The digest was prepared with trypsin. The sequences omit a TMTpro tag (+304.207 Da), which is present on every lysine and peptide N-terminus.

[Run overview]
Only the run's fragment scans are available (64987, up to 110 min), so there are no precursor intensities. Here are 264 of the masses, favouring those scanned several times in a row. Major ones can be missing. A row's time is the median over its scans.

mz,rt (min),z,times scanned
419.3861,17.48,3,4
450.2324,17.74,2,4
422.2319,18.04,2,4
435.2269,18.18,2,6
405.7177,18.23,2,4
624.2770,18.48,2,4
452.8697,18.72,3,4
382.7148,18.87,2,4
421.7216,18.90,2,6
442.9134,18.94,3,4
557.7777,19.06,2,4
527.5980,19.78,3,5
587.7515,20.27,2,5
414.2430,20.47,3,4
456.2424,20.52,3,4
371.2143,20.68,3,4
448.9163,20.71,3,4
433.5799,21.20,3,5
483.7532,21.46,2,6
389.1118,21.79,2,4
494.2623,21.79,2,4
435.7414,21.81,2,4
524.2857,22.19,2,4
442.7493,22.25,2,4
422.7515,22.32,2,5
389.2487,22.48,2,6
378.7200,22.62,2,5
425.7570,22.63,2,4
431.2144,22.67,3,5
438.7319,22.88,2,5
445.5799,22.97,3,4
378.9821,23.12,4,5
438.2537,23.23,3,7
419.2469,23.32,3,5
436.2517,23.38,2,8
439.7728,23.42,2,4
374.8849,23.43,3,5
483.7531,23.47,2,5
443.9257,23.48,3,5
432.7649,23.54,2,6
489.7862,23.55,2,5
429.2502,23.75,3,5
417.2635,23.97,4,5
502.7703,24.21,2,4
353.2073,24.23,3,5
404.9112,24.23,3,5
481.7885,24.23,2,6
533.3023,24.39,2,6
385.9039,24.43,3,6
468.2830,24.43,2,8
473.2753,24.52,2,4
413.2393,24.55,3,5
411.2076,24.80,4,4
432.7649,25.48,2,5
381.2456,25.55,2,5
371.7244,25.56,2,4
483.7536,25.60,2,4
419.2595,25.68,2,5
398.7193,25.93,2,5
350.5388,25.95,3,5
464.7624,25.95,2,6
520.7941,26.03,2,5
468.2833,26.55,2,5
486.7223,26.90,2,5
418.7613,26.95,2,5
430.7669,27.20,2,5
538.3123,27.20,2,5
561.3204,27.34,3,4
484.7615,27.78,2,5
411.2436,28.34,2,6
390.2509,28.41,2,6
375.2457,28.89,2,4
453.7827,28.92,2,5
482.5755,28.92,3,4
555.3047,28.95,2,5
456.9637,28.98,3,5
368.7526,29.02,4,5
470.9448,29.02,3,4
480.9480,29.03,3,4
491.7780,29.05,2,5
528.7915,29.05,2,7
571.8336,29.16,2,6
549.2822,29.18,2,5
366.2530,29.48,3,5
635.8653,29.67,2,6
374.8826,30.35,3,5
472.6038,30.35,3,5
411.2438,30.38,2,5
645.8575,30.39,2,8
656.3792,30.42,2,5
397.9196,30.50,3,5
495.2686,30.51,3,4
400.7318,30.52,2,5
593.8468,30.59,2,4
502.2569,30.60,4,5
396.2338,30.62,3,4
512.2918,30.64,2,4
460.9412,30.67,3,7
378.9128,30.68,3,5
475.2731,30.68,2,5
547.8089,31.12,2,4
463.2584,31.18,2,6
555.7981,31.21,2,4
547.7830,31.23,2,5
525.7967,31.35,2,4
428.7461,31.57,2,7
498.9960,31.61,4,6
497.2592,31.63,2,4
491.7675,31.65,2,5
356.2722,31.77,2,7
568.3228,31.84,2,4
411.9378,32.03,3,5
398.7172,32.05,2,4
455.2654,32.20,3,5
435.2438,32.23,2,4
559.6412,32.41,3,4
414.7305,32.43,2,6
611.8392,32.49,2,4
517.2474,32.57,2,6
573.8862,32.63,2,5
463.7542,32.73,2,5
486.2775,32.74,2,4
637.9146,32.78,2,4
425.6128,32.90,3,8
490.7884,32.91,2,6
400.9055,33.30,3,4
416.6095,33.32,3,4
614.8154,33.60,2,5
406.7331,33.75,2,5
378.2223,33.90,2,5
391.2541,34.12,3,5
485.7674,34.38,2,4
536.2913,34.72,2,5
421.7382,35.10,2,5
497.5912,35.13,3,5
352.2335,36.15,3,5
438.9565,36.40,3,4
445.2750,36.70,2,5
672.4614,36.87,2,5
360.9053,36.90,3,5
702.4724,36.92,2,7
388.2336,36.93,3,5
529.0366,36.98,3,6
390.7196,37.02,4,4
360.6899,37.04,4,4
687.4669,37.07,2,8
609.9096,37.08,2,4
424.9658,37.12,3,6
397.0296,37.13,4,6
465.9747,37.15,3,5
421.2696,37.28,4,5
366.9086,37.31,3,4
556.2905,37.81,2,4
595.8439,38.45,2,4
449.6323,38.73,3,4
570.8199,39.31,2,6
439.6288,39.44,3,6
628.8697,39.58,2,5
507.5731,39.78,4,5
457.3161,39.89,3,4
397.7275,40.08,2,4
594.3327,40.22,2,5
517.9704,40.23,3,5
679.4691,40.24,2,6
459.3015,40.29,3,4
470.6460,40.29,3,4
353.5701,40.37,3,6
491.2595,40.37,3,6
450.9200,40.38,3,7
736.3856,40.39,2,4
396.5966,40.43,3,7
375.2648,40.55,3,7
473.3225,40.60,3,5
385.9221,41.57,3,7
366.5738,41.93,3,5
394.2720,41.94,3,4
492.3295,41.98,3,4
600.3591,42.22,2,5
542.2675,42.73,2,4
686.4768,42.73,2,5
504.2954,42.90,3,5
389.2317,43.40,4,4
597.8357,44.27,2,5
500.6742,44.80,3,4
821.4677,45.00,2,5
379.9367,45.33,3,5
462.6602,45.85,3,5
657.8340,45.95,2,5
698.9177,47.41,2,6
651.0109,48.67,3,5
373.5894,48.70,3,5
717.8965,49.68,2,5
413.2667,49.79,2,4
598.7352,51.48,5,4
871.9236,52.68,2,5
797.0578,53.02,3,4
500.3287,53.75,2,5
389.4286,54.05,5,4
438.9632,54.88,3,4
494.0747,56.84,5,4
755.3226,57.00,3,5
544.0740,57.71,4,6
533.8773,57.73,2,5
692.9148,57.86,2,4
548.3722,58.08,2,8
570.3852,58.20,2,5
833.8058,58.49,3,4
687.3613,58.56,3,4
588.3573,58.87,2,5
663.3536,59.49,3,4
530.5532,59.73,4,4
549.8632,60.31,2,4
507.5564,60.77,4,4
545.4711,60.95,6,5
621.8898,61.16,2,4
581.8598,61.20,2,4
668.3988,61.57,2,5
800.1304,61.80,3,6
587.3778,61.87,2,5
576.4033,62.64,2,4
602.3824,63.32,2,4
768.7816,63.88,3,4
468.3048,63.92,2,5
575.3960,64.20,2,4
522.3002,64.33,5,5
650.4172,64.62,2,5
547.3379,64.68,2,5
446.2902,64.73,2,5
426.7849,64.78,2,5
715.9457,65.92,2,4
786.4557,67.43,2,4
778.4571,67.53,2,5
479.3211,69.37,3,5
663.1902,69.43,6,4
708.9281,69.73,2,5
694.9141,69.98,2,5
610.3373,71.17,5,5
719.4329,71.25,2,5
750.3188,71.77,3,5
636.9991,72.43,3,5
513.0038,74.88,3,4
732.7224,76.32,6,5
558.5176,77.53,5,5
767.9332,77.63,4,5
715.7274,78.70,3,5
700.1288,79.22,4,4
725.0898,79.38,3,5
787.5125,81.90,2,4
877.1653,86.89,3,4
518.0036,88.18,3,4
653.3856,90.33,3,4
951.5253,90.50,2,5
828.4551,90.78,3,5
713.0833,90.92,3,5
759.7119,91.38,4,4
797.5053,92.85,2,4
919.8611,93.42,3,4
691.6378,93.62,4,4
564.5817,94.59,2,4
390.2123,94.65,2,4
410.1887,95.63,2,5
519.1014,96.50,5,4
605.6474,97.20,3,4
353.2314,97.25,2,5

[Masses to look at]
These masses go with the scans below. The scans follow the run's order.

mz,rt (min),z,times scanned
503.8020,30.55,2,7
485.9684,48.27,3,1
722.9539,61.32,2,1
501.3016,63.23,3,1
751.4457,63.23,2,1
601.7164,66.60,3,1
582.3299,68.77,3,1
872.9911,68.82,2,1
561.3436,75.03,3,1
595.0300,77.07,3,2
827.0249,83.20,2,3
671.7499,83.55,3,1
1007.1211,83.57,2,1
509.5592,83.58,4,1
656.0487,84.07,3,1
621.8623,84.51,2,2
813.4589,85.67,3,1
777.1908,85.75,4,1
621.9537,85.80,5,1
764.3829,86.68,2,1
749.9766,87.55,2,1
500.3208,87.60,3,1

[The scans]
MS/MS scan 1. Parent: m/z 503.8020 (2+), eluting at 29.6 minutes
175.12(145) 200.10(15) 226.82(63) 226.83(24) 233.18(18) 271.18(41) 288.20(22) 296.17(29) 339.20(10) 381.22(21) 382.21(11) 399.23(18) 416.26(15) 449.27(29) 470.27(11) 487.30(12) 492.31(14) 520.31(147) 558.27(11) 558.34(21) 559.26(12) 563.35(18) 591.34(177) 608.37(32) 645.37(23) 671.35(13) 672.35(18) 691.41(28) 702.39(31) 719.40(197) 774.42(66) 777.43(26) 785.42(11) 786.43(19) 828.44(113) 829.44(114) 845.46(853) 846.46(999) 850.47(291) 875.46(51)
Ions assigned: y(1) 175.12; y(2) 288.20; y(3) 416.26; y(4) 487.30; y(5) 558.34; y(6) 645.37; b(2) 449.27; b(3) 520.31; b(4) 591.34; b(5) 719.40; y(2)-NH3 271.18; y(3)-NH3 399.23; y(4)-NH3 470.27; a(3) 492.31; a(4) 563.35; a(5) 691.41
Candidate peptides: {"GSAAQIR": "very high"}

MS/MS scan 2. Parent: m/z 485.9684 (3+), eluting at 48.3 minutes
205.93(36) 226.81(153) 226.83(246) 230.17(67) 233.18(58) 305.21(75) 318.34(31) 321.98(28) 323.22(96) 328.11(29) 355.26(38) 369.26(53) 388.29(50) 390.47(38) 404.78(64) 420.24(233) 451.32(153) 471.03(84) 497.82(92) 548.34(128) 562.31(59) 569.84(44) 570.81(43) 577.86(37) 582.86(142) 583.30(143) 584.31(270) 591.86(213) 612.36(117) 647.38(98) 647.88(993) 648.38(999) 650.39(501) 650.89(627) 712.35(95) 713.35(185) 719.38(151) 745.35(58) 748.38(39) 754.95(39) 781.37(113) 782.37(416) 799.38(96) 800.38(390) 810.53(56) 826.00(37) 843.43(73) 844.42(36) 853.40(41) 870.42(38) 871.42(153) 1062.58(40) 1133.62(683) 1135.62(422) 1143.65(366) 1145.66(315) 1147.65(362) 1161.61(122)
Ions assigned: y(6) 719.38; b(1)(2+) 369.26; b(2)(2+) 404.78; b(3)(2+) 497.82; b(4)(2+) 548.34; b(5)(2+) 591.86; b(5)-H2O(2+) 582.86; tag ion 305.21
Candidate peptides: {"KAWTSVR": "moderate"}

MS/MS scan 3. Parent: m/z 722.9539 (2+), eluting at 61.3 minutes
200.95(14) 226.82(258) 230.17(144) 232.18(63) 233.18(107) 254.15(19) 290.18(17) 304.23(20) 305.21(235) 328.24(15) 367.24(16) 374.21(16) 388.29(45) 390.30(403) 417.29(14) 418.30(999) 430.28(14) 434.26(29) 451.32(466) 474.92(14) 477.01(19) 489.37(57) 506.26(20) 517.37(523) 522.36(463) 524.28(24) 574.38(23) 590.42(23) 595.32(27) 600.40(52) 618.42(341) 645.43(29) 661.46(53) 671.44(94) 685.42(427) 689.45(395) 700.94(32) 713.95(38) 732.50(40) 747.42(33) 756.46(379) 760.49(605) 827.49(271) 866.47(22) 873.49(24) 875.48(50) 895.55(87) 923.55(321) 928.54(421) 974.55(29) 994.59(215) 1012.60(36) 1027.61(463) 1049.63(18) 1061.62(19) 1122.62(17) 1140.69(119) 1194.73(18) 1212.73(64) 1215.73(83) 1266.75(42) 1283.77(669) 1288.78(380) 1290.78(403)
Ions assigned: y(1) 451.32; y(2) 522.36; y(3) 685.42; y(4) 756.46; y(5) 827.49; y(6) 928.54; y(7) 1027.61; b(1) 418.30; b(2) 517.37; b(3) 618.42; b(4) 689.45; b(5) 760.49; b(6) 923.55; b(7) 994.59; b(3)-H2O 600.40; b(4)-H2O 671.44; a(1) 390.30; a(2) 489.37; a(3) 590.42; a(4) 661.46; a(5) 732.50; a(6) 895.55; parent-H2O(2+) 713.95; tag ion 305.21
Candidate peptides: {"IVTAAYAK": "very high"}

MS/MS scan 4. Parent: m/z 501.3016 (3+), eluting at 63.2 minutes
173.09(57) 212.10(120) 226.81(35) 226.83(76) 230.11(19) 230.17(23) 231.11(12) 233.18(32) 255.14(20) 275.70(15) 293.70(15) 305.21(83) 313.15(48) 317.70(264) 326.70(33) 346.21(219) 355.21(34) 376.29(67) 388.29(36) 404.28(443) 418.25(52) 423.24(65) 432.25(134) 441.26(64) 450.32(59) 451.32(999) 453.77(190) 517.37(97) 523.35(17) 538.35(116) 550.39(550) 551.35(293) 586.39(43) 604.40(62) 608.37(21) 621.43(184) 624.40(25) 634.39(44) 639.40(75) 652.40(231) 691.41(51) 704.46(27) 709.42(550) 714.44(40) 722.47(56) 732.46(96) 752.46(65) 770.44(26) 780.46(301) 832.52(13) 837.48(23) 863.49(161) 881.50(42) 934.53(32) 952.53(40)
Ions assigned: y(1) 451.32; y(2) 538.35; y(3) 639.40; y(4) 770.44; b(1) 404.28; b(2) 517.37; b(3) 604.40; b(4) 732.46; b(5) 863.49; b(3)-H2O 586.39; b(4)-H2O 714.44; a(1) 376.29; a(4) 704.46; tag ion 305.21
Candidate peptides: {"VLSQMTSK": "very high"}
Further peaks fit a co-eluting peptide: VFTGATAVK (3+, m/z 501.31): y(2) 550.39; b(2) 551.35; y(3) 621.43; b(3) 652.40; b(4) 709.42; y(4) 722.47; b(5) 780.46; b(6) 881.50

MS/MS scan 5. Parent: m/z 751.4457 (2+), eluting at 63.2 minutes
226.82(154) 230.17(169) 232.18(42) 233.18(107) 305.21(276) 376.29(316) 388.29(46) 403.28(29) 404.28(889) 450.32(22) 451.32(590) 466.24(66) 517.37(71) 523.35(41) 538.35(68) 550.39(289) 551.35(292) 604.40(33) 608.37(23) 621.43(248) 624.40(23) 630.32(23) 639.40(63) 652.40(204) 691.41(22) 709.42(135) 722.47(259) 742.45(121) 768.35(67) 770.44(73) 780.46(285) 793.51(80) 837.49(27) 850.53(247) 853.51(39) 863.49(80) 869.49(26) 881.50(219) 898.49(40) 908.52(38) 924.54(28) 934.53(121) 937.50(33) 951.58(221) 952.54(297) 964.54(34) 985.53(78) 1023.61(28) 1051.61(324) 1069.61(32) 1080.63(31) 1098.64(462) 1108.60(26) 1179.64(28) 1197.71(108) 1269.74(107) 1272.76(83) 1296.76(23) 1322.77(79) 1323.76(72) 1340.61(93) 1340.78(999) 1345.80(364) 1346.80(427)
Same neutral mass as scan 4, in a different charge state and at about the same time. Recurring here: that scan's b(1), b(2), b(3), b(5), y(1), y(2), y(3) and y(4).
Ions assigned: y(1) 451.32; y(2) 538.35; y(3) 639.40; y(4) 770.44; y(5) 898.49; y(6) 985.53; b(1) 404.28; b(2) 517.37; b(3) 604.40; b(5) 863.49; b(6) 964.54; a(1) 376.29; tag ion 305.21
Candidate peptides: {"VLSQMTSK": "very high"}
Further peaks fit a co-eluting peptide: VFTGATAVK (2+, m/z 751.47): y(2) 550.39; b(2) 551.35; y(3) 621.43; b(3) 652.40; b(4) 709.42; y(4) 722.47; b(5) 780.46; y(5) 793.51; y(6) 850.53; b(6) 881.50; y(7) 951.58; b(7) 952.54; b(8) 1051.61; y(8) 1098.64

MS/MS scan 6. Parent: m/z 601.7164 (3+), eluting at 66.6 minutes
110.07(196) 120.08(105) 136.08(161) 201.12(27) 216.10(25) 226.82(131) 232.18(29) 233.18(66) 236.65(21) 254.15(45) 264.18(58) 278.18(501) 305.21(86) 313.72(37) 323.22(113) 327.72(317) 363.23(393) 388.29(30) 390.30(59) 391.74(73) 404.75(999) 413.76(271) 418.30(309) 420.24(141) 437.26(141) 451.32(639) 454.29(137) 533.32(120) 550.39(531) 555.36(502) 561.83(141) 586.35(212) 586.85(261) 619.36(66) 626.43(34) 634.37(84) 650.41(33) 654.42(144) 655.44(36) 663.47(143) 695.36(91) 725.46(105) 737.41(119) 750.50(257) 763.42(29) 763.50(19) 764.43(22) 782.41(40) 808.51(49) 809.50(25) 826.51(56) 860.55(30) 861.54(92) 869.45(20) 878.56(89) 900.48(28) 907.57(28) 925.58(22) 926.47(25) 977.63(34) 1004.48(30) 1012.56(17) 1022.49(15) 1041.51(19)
Ions assigned: y(1) 451.32; y(2) 550.39; y(3) 663.47; y(4) 750.50; y(5) 878.56; y(6) 977.63; b(1) 418.30; b(2) 555.36; b(2)(2+) 278.18; b(3) 654.42; b(3)(2+) 327.72; b(4) 725.46; b(4)(2+) 363.23; b(5) 826.51; b(5)(2+) 413.76; b(6) 925.58; y(5)-H2O 860.55; y(5)-NH3 861.54; b(5)-H2O(2+) 404.75; b(6)-H2O 907.57; b(6)-H2O(2+) 454.29; b(8)-H2O(2+) 561.83; a(1) 390.30; a(3) 626.43; int. TV 201.12; int. QS 216.10; immonium H 110.07; tag ion 305.21
Candidate peptides: {"IHVATVQSLVK": "very high"}

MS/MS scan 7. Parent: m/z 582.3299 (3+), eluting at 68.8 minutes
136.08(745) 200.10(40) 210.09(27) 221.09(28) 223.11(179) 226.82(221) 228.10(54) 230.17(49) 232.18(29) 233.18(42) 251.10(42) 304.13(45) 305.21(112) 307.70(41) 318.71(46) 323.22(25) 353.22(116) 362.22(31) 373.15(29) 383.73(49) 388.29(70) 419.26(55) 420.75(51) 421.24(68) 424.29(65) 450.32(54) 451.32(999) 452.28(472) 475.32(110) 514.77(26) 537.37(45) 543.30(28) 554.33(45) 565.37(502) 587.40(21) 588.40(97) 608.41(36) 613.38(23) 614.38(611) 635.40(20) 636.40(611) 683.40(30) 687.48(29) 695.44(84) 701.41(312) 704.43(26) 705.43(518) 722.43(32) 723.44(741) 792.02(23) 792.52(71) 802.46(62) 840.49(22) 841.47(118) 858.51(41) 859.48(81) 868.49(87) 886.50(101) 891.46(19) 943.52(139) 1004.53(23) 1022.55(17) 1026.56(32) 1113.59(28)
Ions assigned: y(1) 451.32; y(2) 614.38; y(2)(2+) 307.70; y(3) 701.41; y(4) 802.46; y(5) 859.48; y(6) 1022.55; b(1) 452.28; b(2) 565.37; b(3) 636.40; b(4) 723.44; b(5) 886.50; b(6) 943.52; y(3)-H2O 683.40; y(5)-H2O 841.47; y(5)-H2O(2+) 421.24; y(6)-H2O 1004.53; b(4)-H2O 705.43; b(5)-H2O 868.49; b(7)-H2O 1026.56; b(8)-H2O 1113.59; a(1) 424.29; a(2) 537.37; a(3) 608.41; a(4) 695.44; a(5) 858.51; int. YG 221.09; int. SY-CO 223.11; int. SY 251.10; immonium Y 136.08; tag ion 305.21
Candidate peptides: {"FIASYGTSYK": "very high"}

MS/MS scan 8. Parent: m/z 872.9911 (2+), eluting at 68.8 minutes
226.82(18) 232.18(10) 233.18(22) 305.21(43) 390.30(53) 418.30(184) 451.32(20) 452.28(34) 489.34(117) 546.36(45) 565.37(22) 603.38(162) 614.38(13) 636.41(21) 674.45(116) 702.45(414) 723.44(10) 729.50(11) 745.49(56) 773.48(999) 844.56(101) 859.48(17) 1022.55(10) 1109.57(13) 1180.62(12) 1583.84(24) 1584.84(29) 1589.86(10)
Same neutral mass as scan 7, in a different charge state and at about the same time. The peaks in common include scan 7's b(1), b(2), b(3), b(4), y(1), y(2), y(5) and y(6).
Ions assigned: y(1) 451.32; y(2) 614.38; y(5) 859.48; y(6) 1022.55; y(7) 1109.57; y(8) 1180.62; b(1) 452.28; b(2) 565.37; b(3) 636.41; b(4) 723.44; tag ion 305.21
Candidate peptides: {"FIASYGTSYK": "high"}

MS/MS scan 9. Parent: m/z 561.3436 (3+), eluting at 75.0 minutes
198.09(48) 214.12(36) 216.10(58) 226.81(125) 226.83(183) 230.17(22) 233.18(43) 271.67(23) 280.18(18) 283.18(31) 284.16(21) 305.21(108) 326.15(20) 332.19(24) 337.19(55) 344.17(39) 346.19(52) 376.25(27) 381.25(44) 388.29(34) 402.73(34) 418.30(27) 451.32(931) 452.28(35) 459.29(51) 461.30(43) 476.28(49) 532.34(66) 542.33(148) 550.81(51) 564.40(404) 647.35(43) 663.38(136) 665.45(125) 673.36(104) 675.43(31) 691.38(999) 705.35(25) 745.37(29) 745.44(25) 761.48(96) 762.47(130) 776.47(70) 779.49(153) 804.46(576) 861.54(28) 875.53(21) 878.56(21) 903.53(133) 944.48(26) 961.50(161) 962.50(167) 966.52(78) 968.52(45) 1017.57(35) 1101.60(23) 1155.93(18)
Ions assigned: y(1) 451.32; y(2) 564.40; y(3) 665.45; y(4) 779.49; y(5) 878.56; b(2) 459.29; b(4) 691.38; b(5) 804.46; b(6) 903.53; b(7) 1017.57; y(4)-H2O 761.48; y(4)-NH3 762.47; y(4)-H2O(2+) 381.25; y(5)-NH3 861.54; b(3)-H2O 542.33; b(4)-H2O 673.36; a(3) 532.34; a(4) 663.38; a(5) 776.47; a(6) 875.53; int. NT-H2O 198.09; int. VN 214.12; int. NT 216.10; tag ion 305.21
Candidate peptides: {"PGTMLVNTIK": "very high"}

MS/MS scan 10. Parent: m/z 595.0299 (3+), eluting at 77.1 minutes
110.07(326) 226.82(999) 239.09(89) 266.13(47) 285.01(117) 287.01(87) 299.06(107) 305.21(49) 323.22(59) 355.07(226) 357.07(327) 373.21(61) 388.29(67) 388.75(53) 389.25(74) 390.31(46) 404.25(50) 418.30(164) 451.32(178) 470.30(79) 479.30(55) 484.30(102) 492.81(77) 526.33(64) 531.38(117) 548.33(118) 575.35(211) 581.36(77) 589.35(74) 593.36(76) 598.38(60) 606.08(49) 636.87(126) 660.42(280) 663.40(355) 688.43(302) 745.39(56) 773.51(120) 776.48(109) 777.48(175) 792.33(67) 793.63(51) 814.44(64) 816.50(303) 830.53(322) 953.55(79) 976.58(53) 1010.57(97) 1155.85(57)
Ions assigned: y(5) 575.35; y(6) 688.43; y(7) 816.50; y(8) 953.55; y(9) 1010.57; b(1) 418.30; b(2) 531.38; b(3) 660.42; b(4) 773.51; b(5) 830.53; b(6)(2+) 484.30; b(7)(2+) 548.33; a(1) 390.31; parent-NH3(3+) 589.35; immonium H 110.07; tag ion 305.21
Candidate peptides: {"LLELGHQITVVTR": "very high"}

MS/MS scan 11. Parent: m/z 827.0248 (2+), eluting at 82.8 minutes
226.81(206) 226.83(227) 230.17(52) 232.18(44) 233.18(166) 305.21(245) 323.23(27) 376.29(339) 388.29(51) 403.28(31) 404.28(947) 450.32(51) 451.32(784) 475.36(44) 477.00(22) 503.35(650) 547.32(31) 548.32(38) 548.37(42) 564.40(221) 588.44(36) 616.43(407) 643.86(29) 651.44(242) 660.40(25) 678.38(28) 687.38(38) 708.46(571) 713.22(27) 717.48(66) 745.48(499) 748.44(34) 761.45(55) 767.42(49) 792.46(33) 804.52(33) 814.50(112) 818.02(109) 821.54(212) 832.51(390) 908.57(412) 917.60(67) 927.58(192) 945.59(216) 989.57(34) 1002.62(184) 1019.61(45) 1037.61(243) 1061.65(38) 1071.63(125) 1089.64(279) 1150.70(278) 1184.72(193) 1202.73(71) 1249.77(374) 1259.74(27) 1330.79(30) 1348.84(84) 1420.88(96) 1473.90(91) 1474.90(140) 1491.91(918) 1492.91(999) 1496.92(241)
Ions assigned: y(1) 451.32; y(2) 564.40; y(3) 651.44; y(4) 708.46; y(5) 821.54; y(6) 908.57; y(7) 1037.61; y(8) 1150.70; y(9) 1249.77; b(1) 404.28; b(2) 503.35; b(3) 616.43; b(4) 745.48; b(5) 832.51; b(6) 945.59; b(7) 1002.62; b(8) 1089.64; b(9) 1202.73; y(5)-NH3 804.52; y(7)-H2O 1019.61; b(5)-H2O 814.50; b(6)-H2O 927.58; b(8)-H2O 1071.63; b(9)-H2O 1184.72; a(1) 376.29; a(2) 475.36; a(3) 588.44; a(4) 717.48; a(6) 917.60; a(8) 1061.65; parent-H2O(2+) 818.02; tag ion 305.21
Candidate peptides: {"VVLESLGSIK": "very high"}

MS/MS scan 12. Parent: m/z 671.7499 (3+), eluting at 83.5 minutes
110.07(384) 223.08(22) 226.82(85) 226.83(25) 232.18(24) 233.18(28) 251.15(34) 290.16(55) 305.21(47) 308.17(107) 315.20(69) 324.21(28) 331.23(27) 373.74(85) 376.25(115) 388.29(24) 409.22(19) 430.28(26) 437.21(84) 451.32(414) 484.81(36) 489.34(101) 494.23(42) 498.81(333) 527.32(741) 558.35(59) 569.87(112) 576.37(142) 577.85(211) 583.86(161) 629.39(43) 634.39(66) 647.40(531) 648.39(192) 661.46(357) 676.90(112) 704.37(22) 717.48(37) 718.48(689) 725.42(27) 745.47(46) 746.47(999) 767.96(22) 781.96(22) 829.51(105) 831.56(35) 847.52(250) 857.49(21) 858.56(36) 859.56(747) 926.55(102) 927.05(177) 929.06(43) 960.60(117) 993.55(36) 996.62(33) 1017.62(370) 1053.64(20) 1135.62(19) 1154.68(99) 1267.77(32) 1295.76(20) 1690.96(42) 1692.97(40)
Ions assigned: y(1) 451.32; y(3) 661.46; y(3)(2+) 331.23; y(4) 718.48; y(5) 847.52; y(6) 960.60; y(7) 1017.62; y(8) 1154.68; y(8)(2+) 577.85; y(9) 1267.77; y(9)(2+) 634.39; b(1) 376.25; b(2) 489.34; b(3) 576.37; b(4) 647.40; b(5) 746.47; b(6) 859.56; b(7) 996.62; b(7)(2+) 498.81; b(8) 1053.64; b(8)(2+) 527.32; b(9)(2+) 583.86; b(10) 1295.76; b(10)(2+) 648.39; b(11)(2+) 676.90; b(12)(2+) 725.42; b(13)(2+) 781.96; y(5)-H2O 829.51; b(3)-H2O 558.35; b(4)-H2O 629.39; a(6) 831.56; int. IH 251.15; int. IHG 308.17; int. HGLE 437.21; immonium H 110.07; tag ion 305.21
Candidate peptides: {"AISAVIHGLEGPIK": "very high"}

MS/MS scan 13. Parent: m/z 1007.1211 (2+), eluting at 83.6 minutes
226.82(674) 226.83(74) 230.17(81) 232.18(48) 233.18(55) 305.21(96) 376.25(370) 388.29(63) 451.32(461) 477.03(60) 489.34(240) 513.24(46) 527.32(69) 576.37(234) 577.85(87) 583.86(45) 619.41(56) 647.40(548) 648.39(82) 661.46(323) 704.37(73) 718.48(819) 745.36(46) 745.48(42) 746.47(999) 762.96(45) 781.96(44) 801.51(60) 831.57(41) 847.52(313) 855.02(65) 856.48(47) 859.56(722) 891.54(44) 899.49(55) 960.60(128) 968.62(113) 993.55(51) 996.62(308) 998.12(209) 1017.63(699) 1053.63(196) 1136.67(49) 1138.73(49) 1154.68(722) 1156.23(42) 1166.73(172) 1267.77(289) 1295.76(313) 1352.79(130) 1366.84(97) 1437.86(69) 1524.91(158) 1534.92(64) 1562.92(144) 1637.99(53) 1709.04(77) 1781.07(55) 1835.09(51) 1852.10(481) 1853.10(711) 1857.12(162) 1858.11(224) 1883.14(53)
The same neutral mass as scan 12, at another charge and at about the same time. The peaks in common include that scan's y(3), y(4), y(5), y(6), y(7), y(8), y(8)(2+) and y(9).
Ions assigned: y(1) 451.32; y(3) 661.46; y(4) 718.48; y(5) 847.52; y(6) 960.60; y(7) 1017.63; y(8) 1154.68; y(8)(2+) 577.85; y(9) 1267.77; y(10) 1366.84; y(11) 1437.86; y(12) 1524.91; y(12)(2+) 762.96; y(13) 1637.99; b(1) 376.25; b(2) 489.34; b(3) 576.37; b(4) 647.40; b(5) 746.47; b(6) 859.56; b(7) 996.62; b(8) 1053.63; b(8)(2+) 527.32; b(9) 1166.73; b(10) 1295.76; b(10)(2+) 648.39; b(11) 1352.79; b(13) 1562.92; b(13)(2+) 781.96; y(8)-H2O 1136.67; a(4) 619.41; a(6) 831.57; a(7) 968.62; a(9) 1138.73; parent-H2O(2+) 998.12; tag ion 305.21
Candidate peptides: {"AISAVIHGLEGPIK": "very high"}

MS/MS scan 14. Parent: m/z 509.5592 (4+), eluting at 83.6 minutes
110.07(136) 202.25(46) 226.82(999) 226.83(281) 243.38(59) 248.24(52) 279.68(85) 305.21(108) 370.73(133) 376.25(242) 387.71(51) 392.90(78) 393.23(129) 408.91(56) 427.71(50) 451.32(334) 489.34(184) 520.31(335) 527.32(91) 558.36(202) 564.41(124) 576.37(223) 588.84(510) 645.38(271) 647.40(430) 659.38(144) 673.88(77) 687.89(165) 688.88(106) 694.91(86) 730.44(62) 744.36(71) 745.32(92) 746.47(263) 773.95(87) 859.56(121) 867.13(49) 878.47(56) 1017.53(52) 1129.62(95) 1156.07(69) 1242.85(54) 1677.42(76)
Compared with scan 12, this peptide measures about 21.98 Da heavier. Shared peaks include scan 12's b(1), b(2), b(3), b(4), b(5), b(6), b(8)(2+) and y(1). Moved by the same mass, divided by the ion's charge: that scan's b(10)(2+) to 659.38, b(11)(2+) to 687.89, y(8)(2+) to 588.84, y(9)(2+) to 645.38.
Ions assigned: y(1) 451.32; y(2) 564.41; y(7)(2+) 520.31; y(8)(2+) 588.84; y(8)(3+) 392.90; y(9)(2+) 645.38; y(10)(2+) 694.91; y(11)(2+) 730.44; y(12)(2+) 773.95; b(1) 376.25; b(2) 489.34; b(3) 576.37; b(4) 647.40; b(5) 746.47; b(6) 859.56; b(8)(2+) 527.32; b(10)(2+) 659.38; b(11)(2+) 687.89; b(3)-H2O 558.36; immonium H 110.07; tag ion 305.21
Candidate peptides: {"AISAVIHGLEGPIK + a sodium ion in place of a proton (+21.982 Da) (site open)": "high"}

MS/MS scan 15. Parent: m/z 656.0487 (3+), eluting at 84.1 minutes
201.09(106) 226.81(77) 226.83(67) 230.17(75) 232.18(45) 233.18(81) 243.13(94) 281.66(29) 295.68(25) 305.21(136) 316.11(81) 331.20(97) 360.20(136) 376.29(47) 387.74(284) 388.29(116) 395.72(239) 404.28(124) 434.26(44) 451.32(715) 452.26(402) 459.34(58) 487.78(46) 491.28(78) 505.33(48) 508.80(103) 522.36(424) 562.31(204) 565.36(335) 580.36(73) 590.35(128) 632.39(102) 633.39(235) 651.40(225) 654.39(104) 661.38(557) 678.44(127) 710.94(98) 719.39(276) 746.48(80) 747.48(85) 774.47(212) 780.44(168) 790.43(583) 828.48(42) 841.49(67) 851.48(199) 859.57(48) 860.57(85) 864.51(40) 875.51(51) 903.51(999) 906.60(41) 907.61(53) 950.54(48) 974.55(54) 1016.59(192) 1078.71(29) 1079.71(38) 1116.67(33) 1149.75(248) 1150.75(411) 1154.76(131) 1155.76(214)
Ions assigned: y(1) 451.32; y(2) 522.36; y(3) 651.40; y(4) 780.44; y(5) 851.48; y(6) 950.54; b(1) 434.26; b(2) 562.31; b(3) 661.38; b(4) 774.47; b(5) 903.51; b(6) 1016.59; y(2)-NH3 505.33; a(3) 633.39; a(5) 875.51; int. AE 201.09; int. LE 243.13; tag ion 305.21
Candidate peptides: {"EQVLEIVAEEAK": "very high"}

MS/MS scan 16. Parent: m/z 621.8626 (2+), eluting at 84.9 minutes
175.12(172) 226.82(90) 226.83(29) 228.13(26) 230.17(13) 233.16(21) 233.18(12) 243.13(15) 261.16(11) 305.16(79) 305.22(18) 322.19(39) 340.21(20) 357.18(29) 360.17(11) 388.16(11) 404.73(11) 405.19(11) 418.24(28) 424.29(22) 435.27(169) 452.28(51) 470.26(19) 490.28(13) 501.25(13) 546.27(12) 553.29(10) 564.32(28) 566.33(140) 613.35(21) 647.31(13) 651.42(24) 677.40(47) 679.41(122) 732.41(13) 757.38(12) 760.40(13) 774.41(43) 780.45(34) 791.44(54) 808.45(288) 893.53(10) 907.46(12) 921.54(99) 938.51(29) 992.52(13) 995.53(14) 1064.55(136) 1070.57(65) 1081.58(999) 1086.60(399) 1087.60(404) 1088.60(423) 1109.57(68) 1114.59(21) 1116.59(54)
Ions assigned: y(1) 175.12; y(2) 322.19; y(3) 435.27; y(4) 564.32; y(5) 677.40; y(6) 791.44; b(1) 452.28; b(2) 566.33; b(3) 679.41; b(4) 808.45; b(5) 921.54; y(2)-NH3 305.16; y(3)-NH3 418.24; y(6)-NH3 774.41; a(1) 424.29; a(3) 651.42; a(4) 780.45; a(5) 893.53; parent-NH3(2+) 613.35; int. NLE 357.18; int. NLEL 470.26; tag ion 305.22
Candidate peptides: {"FNLELFR": "very high"}

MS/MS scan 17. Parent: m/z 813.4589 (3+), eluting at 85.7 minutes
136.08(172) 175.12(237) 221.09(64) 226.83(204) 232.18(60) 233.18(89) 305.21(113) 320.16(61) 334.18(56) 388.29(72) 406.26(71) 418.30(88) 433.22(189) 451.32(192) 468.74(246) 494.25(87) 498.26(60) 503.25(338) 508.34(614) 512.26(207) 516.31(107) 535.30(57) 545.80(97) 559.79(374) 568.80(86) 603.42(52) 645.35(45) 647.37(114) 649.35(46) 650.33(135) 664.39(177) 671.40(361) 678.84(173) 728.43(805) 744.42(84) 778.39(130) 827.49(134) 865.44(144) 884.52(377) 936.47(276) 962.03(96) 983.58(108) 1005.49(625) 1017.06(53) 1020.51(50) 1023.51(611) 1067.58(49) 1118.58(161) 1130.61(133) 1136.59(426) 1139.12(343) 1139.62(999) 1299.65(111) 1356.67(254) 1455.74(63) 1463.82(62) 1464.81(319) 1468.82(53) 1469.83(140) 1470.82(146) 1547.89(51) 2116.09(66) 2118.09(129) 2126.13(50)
Ions assigned: y(1) 175.12; y(4) 516.31; y(5) 645.35; y(6) 744.42; y(10) 1547.89; y(14)(2+) 1017.06; b(1) 406.26; b(2) 535.30; b(3) 649.35; b(4) 778.39; b(6) 1020.51; b(11)(2+) 962.03; tag ion 305.21
Candidate peptides: {"TENELEEIKVELIDR": "high"}

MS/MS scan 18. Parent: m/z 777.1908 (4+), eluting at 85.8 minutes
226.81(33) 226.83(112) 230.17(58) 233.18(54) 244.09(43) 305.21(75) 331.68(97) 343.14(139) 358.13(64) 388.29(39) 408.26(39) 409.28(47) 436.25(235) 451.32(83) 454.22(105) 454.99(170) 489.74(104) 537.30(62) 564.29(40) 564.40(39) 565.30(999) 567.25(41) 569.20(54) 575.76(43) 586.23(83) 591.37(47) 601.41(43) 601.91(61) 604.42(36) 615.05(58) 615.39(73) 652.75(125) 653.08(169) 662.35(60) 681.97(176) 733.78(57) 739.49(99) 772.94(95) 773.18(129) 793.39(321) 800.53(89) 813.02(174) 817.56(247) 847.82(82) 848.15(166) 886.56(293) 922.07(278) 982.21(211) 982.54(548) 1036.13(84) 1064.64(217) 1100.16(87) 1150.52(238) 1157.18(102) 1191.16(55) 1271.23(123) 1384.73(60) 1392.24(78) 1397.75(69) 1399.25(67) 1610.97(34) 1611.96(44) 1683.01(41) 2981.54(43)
Ions assigned: y(4) 817.56; y(4)(2+) 409.28; y(6)(2+) 681.97; y(6)(3+) 454.99; y(7)(2+) 739.49; y(8)(2+) 813.02; y(9)(2+) 886.56; y(9)(3+) 591.37; y(10)(2+) 922.07; y(10)(3+) 615.05; y(11)(3+) 652.75; y(12)(2+) 1036.13; y(13)(2+) 1064.64; y(14)(2+) 1100.16; y(14)(3+) 733.78; y(15)(2+) 1157.18; y(17)(2+) 1271.23; y(17)(3+) 847.82; b(1) 436.25; b(2) 565.30; b(3) 662.35; b(4) 793.39; b(8) 1150.52; y(4)-NH3 800.53; a(1) 408.26; a(2) 537.30; parent-NH3(4+) 772.94; int. AGD 244.09; int. PMN 343.14; int. NAGD 358.13; int. PMNAGD 586.23; tag ion 305.21; y(10)(3+) isotope 615.39; y(11)(3+) isotope 653.08; parent-NH3(4+) isotope 773.18; y(17)(3+) isotope 848.15
Candidate peptides: {"MEPMNAGDLAFFDKIPLKR": "low", "MEPMNAGDIAFFDKIPLKR": "low"}

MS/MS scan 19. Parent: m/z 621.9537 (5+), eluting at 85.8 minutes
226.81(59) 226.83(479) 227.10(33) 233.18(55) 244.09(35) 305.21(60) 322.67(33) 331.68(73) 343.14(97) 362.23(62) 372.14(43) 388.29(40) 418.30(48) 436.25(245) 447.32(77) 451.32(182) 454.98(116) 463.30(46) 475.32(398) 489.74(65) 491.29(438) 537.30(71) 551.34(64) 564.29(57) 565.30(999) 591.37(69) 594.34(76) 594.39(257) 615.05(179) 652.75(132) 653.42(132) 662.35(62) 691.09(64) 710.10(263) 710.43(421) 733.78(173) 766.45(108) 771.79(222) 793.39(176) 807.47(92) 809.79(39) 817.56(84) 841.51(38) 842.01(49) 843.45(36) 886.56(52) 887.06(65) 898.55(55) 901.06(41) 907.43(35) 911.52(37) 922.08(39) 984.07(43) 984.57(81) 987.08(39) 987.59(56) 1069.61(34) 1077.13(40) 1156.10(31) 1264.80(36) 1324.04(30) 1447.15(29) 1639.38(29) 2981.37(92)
Ions assigned: y(4) 817.56; y(6)(3+) 454.98; y(9)(2+) 886.56; y(9)(3+) 591.37; y(10)(2+) 922.08; y(10)(3+) 615.05; y(11)(3+) 652.75; y(12)(3+) 691.09; y(13)(3+) 710.10; y(14)(3+) 733.78; y(15)(3+) 771.79; b(1) 436.25; b(2) 565.30; b(3) 662.35; b(4) 793.39; b(5) 907.43; a(2) 537.30; int. EP 227.10; int. AGD 244.09; int. PMN 343.14; tag ion 305.21; y(13)(3+) isotope 710.43; y(9)(2+) isotope 887.06
Candidate peptides: {"MEPMNAGDLAFFDKIPLKR": "low", "MEPMNAGDIAFFDKIPLKR": "low"}

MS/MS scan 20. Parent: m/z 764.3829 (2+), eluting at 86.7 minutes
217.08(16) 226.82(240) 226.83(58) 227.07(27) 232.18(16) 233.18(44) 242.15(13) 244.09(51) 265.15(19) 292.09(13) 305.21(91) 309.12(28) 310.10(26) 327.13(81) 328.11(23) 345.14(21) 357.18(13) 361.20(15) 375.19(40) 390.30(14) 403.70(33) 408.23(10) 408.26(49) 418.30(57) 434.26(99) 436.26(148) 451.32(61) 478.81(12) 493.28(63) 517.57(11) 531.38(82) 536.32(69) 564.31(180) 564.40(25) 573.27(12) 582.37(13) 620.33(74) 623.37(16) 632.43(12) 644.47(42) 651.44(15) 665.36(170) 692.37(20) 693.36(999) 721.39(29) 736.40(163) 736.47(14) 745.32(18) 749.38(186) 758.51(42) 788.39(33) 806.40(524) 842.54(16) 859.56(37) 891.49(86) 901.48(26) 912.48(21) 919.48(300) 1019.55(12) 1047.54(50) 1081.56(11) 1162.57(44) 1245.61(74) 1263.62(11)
Ions assigned: y(2) 265.15; b(1) 434.26; b(2) 620.33; b(3) 749.38; b(4) 806.40; b(5) 919.48; b(6) 1047.54; b(7) 1162.57; b(8) 1263.62; b(4)-H2O 788.39; b(5)-H2O 901.48; b(8)-H2O 1245.61; a(3) 721.39; a(5) 891.49; a(6) 1019.55; int. QDT-H2O 327.13; int. QDT 345.14; int. LQD 357.18; tag ion 305.21
Candidate peptides: {"EWEGLQDTVF": "very high"}

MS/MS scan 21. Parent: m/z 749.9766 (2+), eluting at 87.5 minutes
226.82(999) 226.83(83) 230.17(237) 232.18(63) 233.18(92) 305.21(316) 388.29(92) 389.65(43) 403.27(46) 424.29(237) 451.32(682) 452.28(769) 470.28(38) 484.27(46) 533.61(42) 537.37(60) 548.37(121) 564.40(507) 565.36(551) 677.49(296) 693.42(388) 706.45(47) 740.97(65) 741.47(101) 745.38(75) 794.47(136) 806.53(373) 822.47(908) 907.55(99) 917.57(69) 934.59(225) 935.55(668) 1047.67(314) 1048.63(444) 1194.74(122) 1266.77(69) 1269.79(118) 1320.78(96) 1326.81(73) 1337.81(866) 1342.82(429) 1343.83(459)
Ions assigned: y(1) 451.32; y(2) 564.40; y(3) 677.49; y(4) 806.53; y(5) 934.59; y(6) 1047.67; b(1) 452.28; b(2) 565.36; b(3) 693.42; b(4) 822.47; b(5) 935.55; b(6) 1048.63; y(5)-NH3 917.57; a(1) 424.29; a(2) 537.37; a(4) 794.47; a(5) 907.55; parent-H2O(2+) 740.97; parent-NH3(2+) 741.47; int. LQEI 484.27; tag ion 305.21
Candidate peptides: {"FLQEILK": "very high"}

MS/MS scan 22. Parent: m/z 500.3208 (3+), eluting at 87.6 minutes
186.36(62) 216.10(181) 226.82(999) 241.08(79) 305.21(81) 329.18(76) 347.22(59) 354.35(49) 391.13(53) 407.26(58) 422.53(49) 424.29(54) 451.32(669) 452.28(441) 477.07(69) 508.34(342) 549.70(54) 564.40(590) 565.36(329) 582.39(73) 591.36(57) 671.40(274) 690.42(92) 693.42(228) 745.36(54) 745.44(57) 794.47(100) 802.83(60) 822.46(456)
The same neutral mass as scan 21, at another charge and at about the same time. The peaks in common include that scan's b(1), b(2), b(3), b(4), y(1) and y(2).
Ions assigned: y(1) 451.32; y(2) 564.40; b(1) 452.28; b(2) 565.36; b(3) 693.42; b(4) 822.46; a(1) 424.29; a(4) 794.47; tag ion 305.21
Candidate peptides: {"FLQEILK": "very high"}

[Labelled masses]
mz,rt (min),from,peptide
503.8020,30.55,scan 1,GSAAQIR
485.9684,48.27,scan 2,KAWTSVR (uncertain)
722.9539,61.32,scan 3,IVTAAYAK
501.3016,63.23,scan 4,VLSQMTSK
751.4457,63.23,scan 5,VLSQMTSK
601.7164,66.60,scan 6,IHVATVQSLVK
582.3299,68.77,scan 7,FIASYGTSYK
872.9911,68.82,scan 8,FIASYGTSYK
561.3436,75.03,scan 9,PGTMLVNTIK
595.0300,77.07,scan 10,LLELGHQITVVTR
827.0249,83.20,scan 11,VVLESLGSIK
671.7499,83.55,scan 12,AISAVIHGLEGPIK
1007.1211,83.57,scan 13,AISAVIHGLEGPIK
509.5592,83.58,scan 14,"AISAVIHGLEGPIK plus a sodium ion in place of a proton (+21.982 Da), site not determined"
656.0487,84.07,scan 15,EQVLEIVAEEAK
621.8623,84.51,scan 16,FNLELFR
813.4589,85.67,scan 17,TENELEEIKVELIDR
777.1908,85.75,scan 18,MEPMNAGDLAFFDKIPLKR (I or L uncertain)
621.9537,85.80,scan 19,MEPMNAGDLAFFDKIPLKR (I or L uncertain)
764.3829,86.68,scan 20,EWEGLQDTVF
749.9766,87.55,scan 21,FLQEILK
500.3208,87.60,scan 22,FLQEILK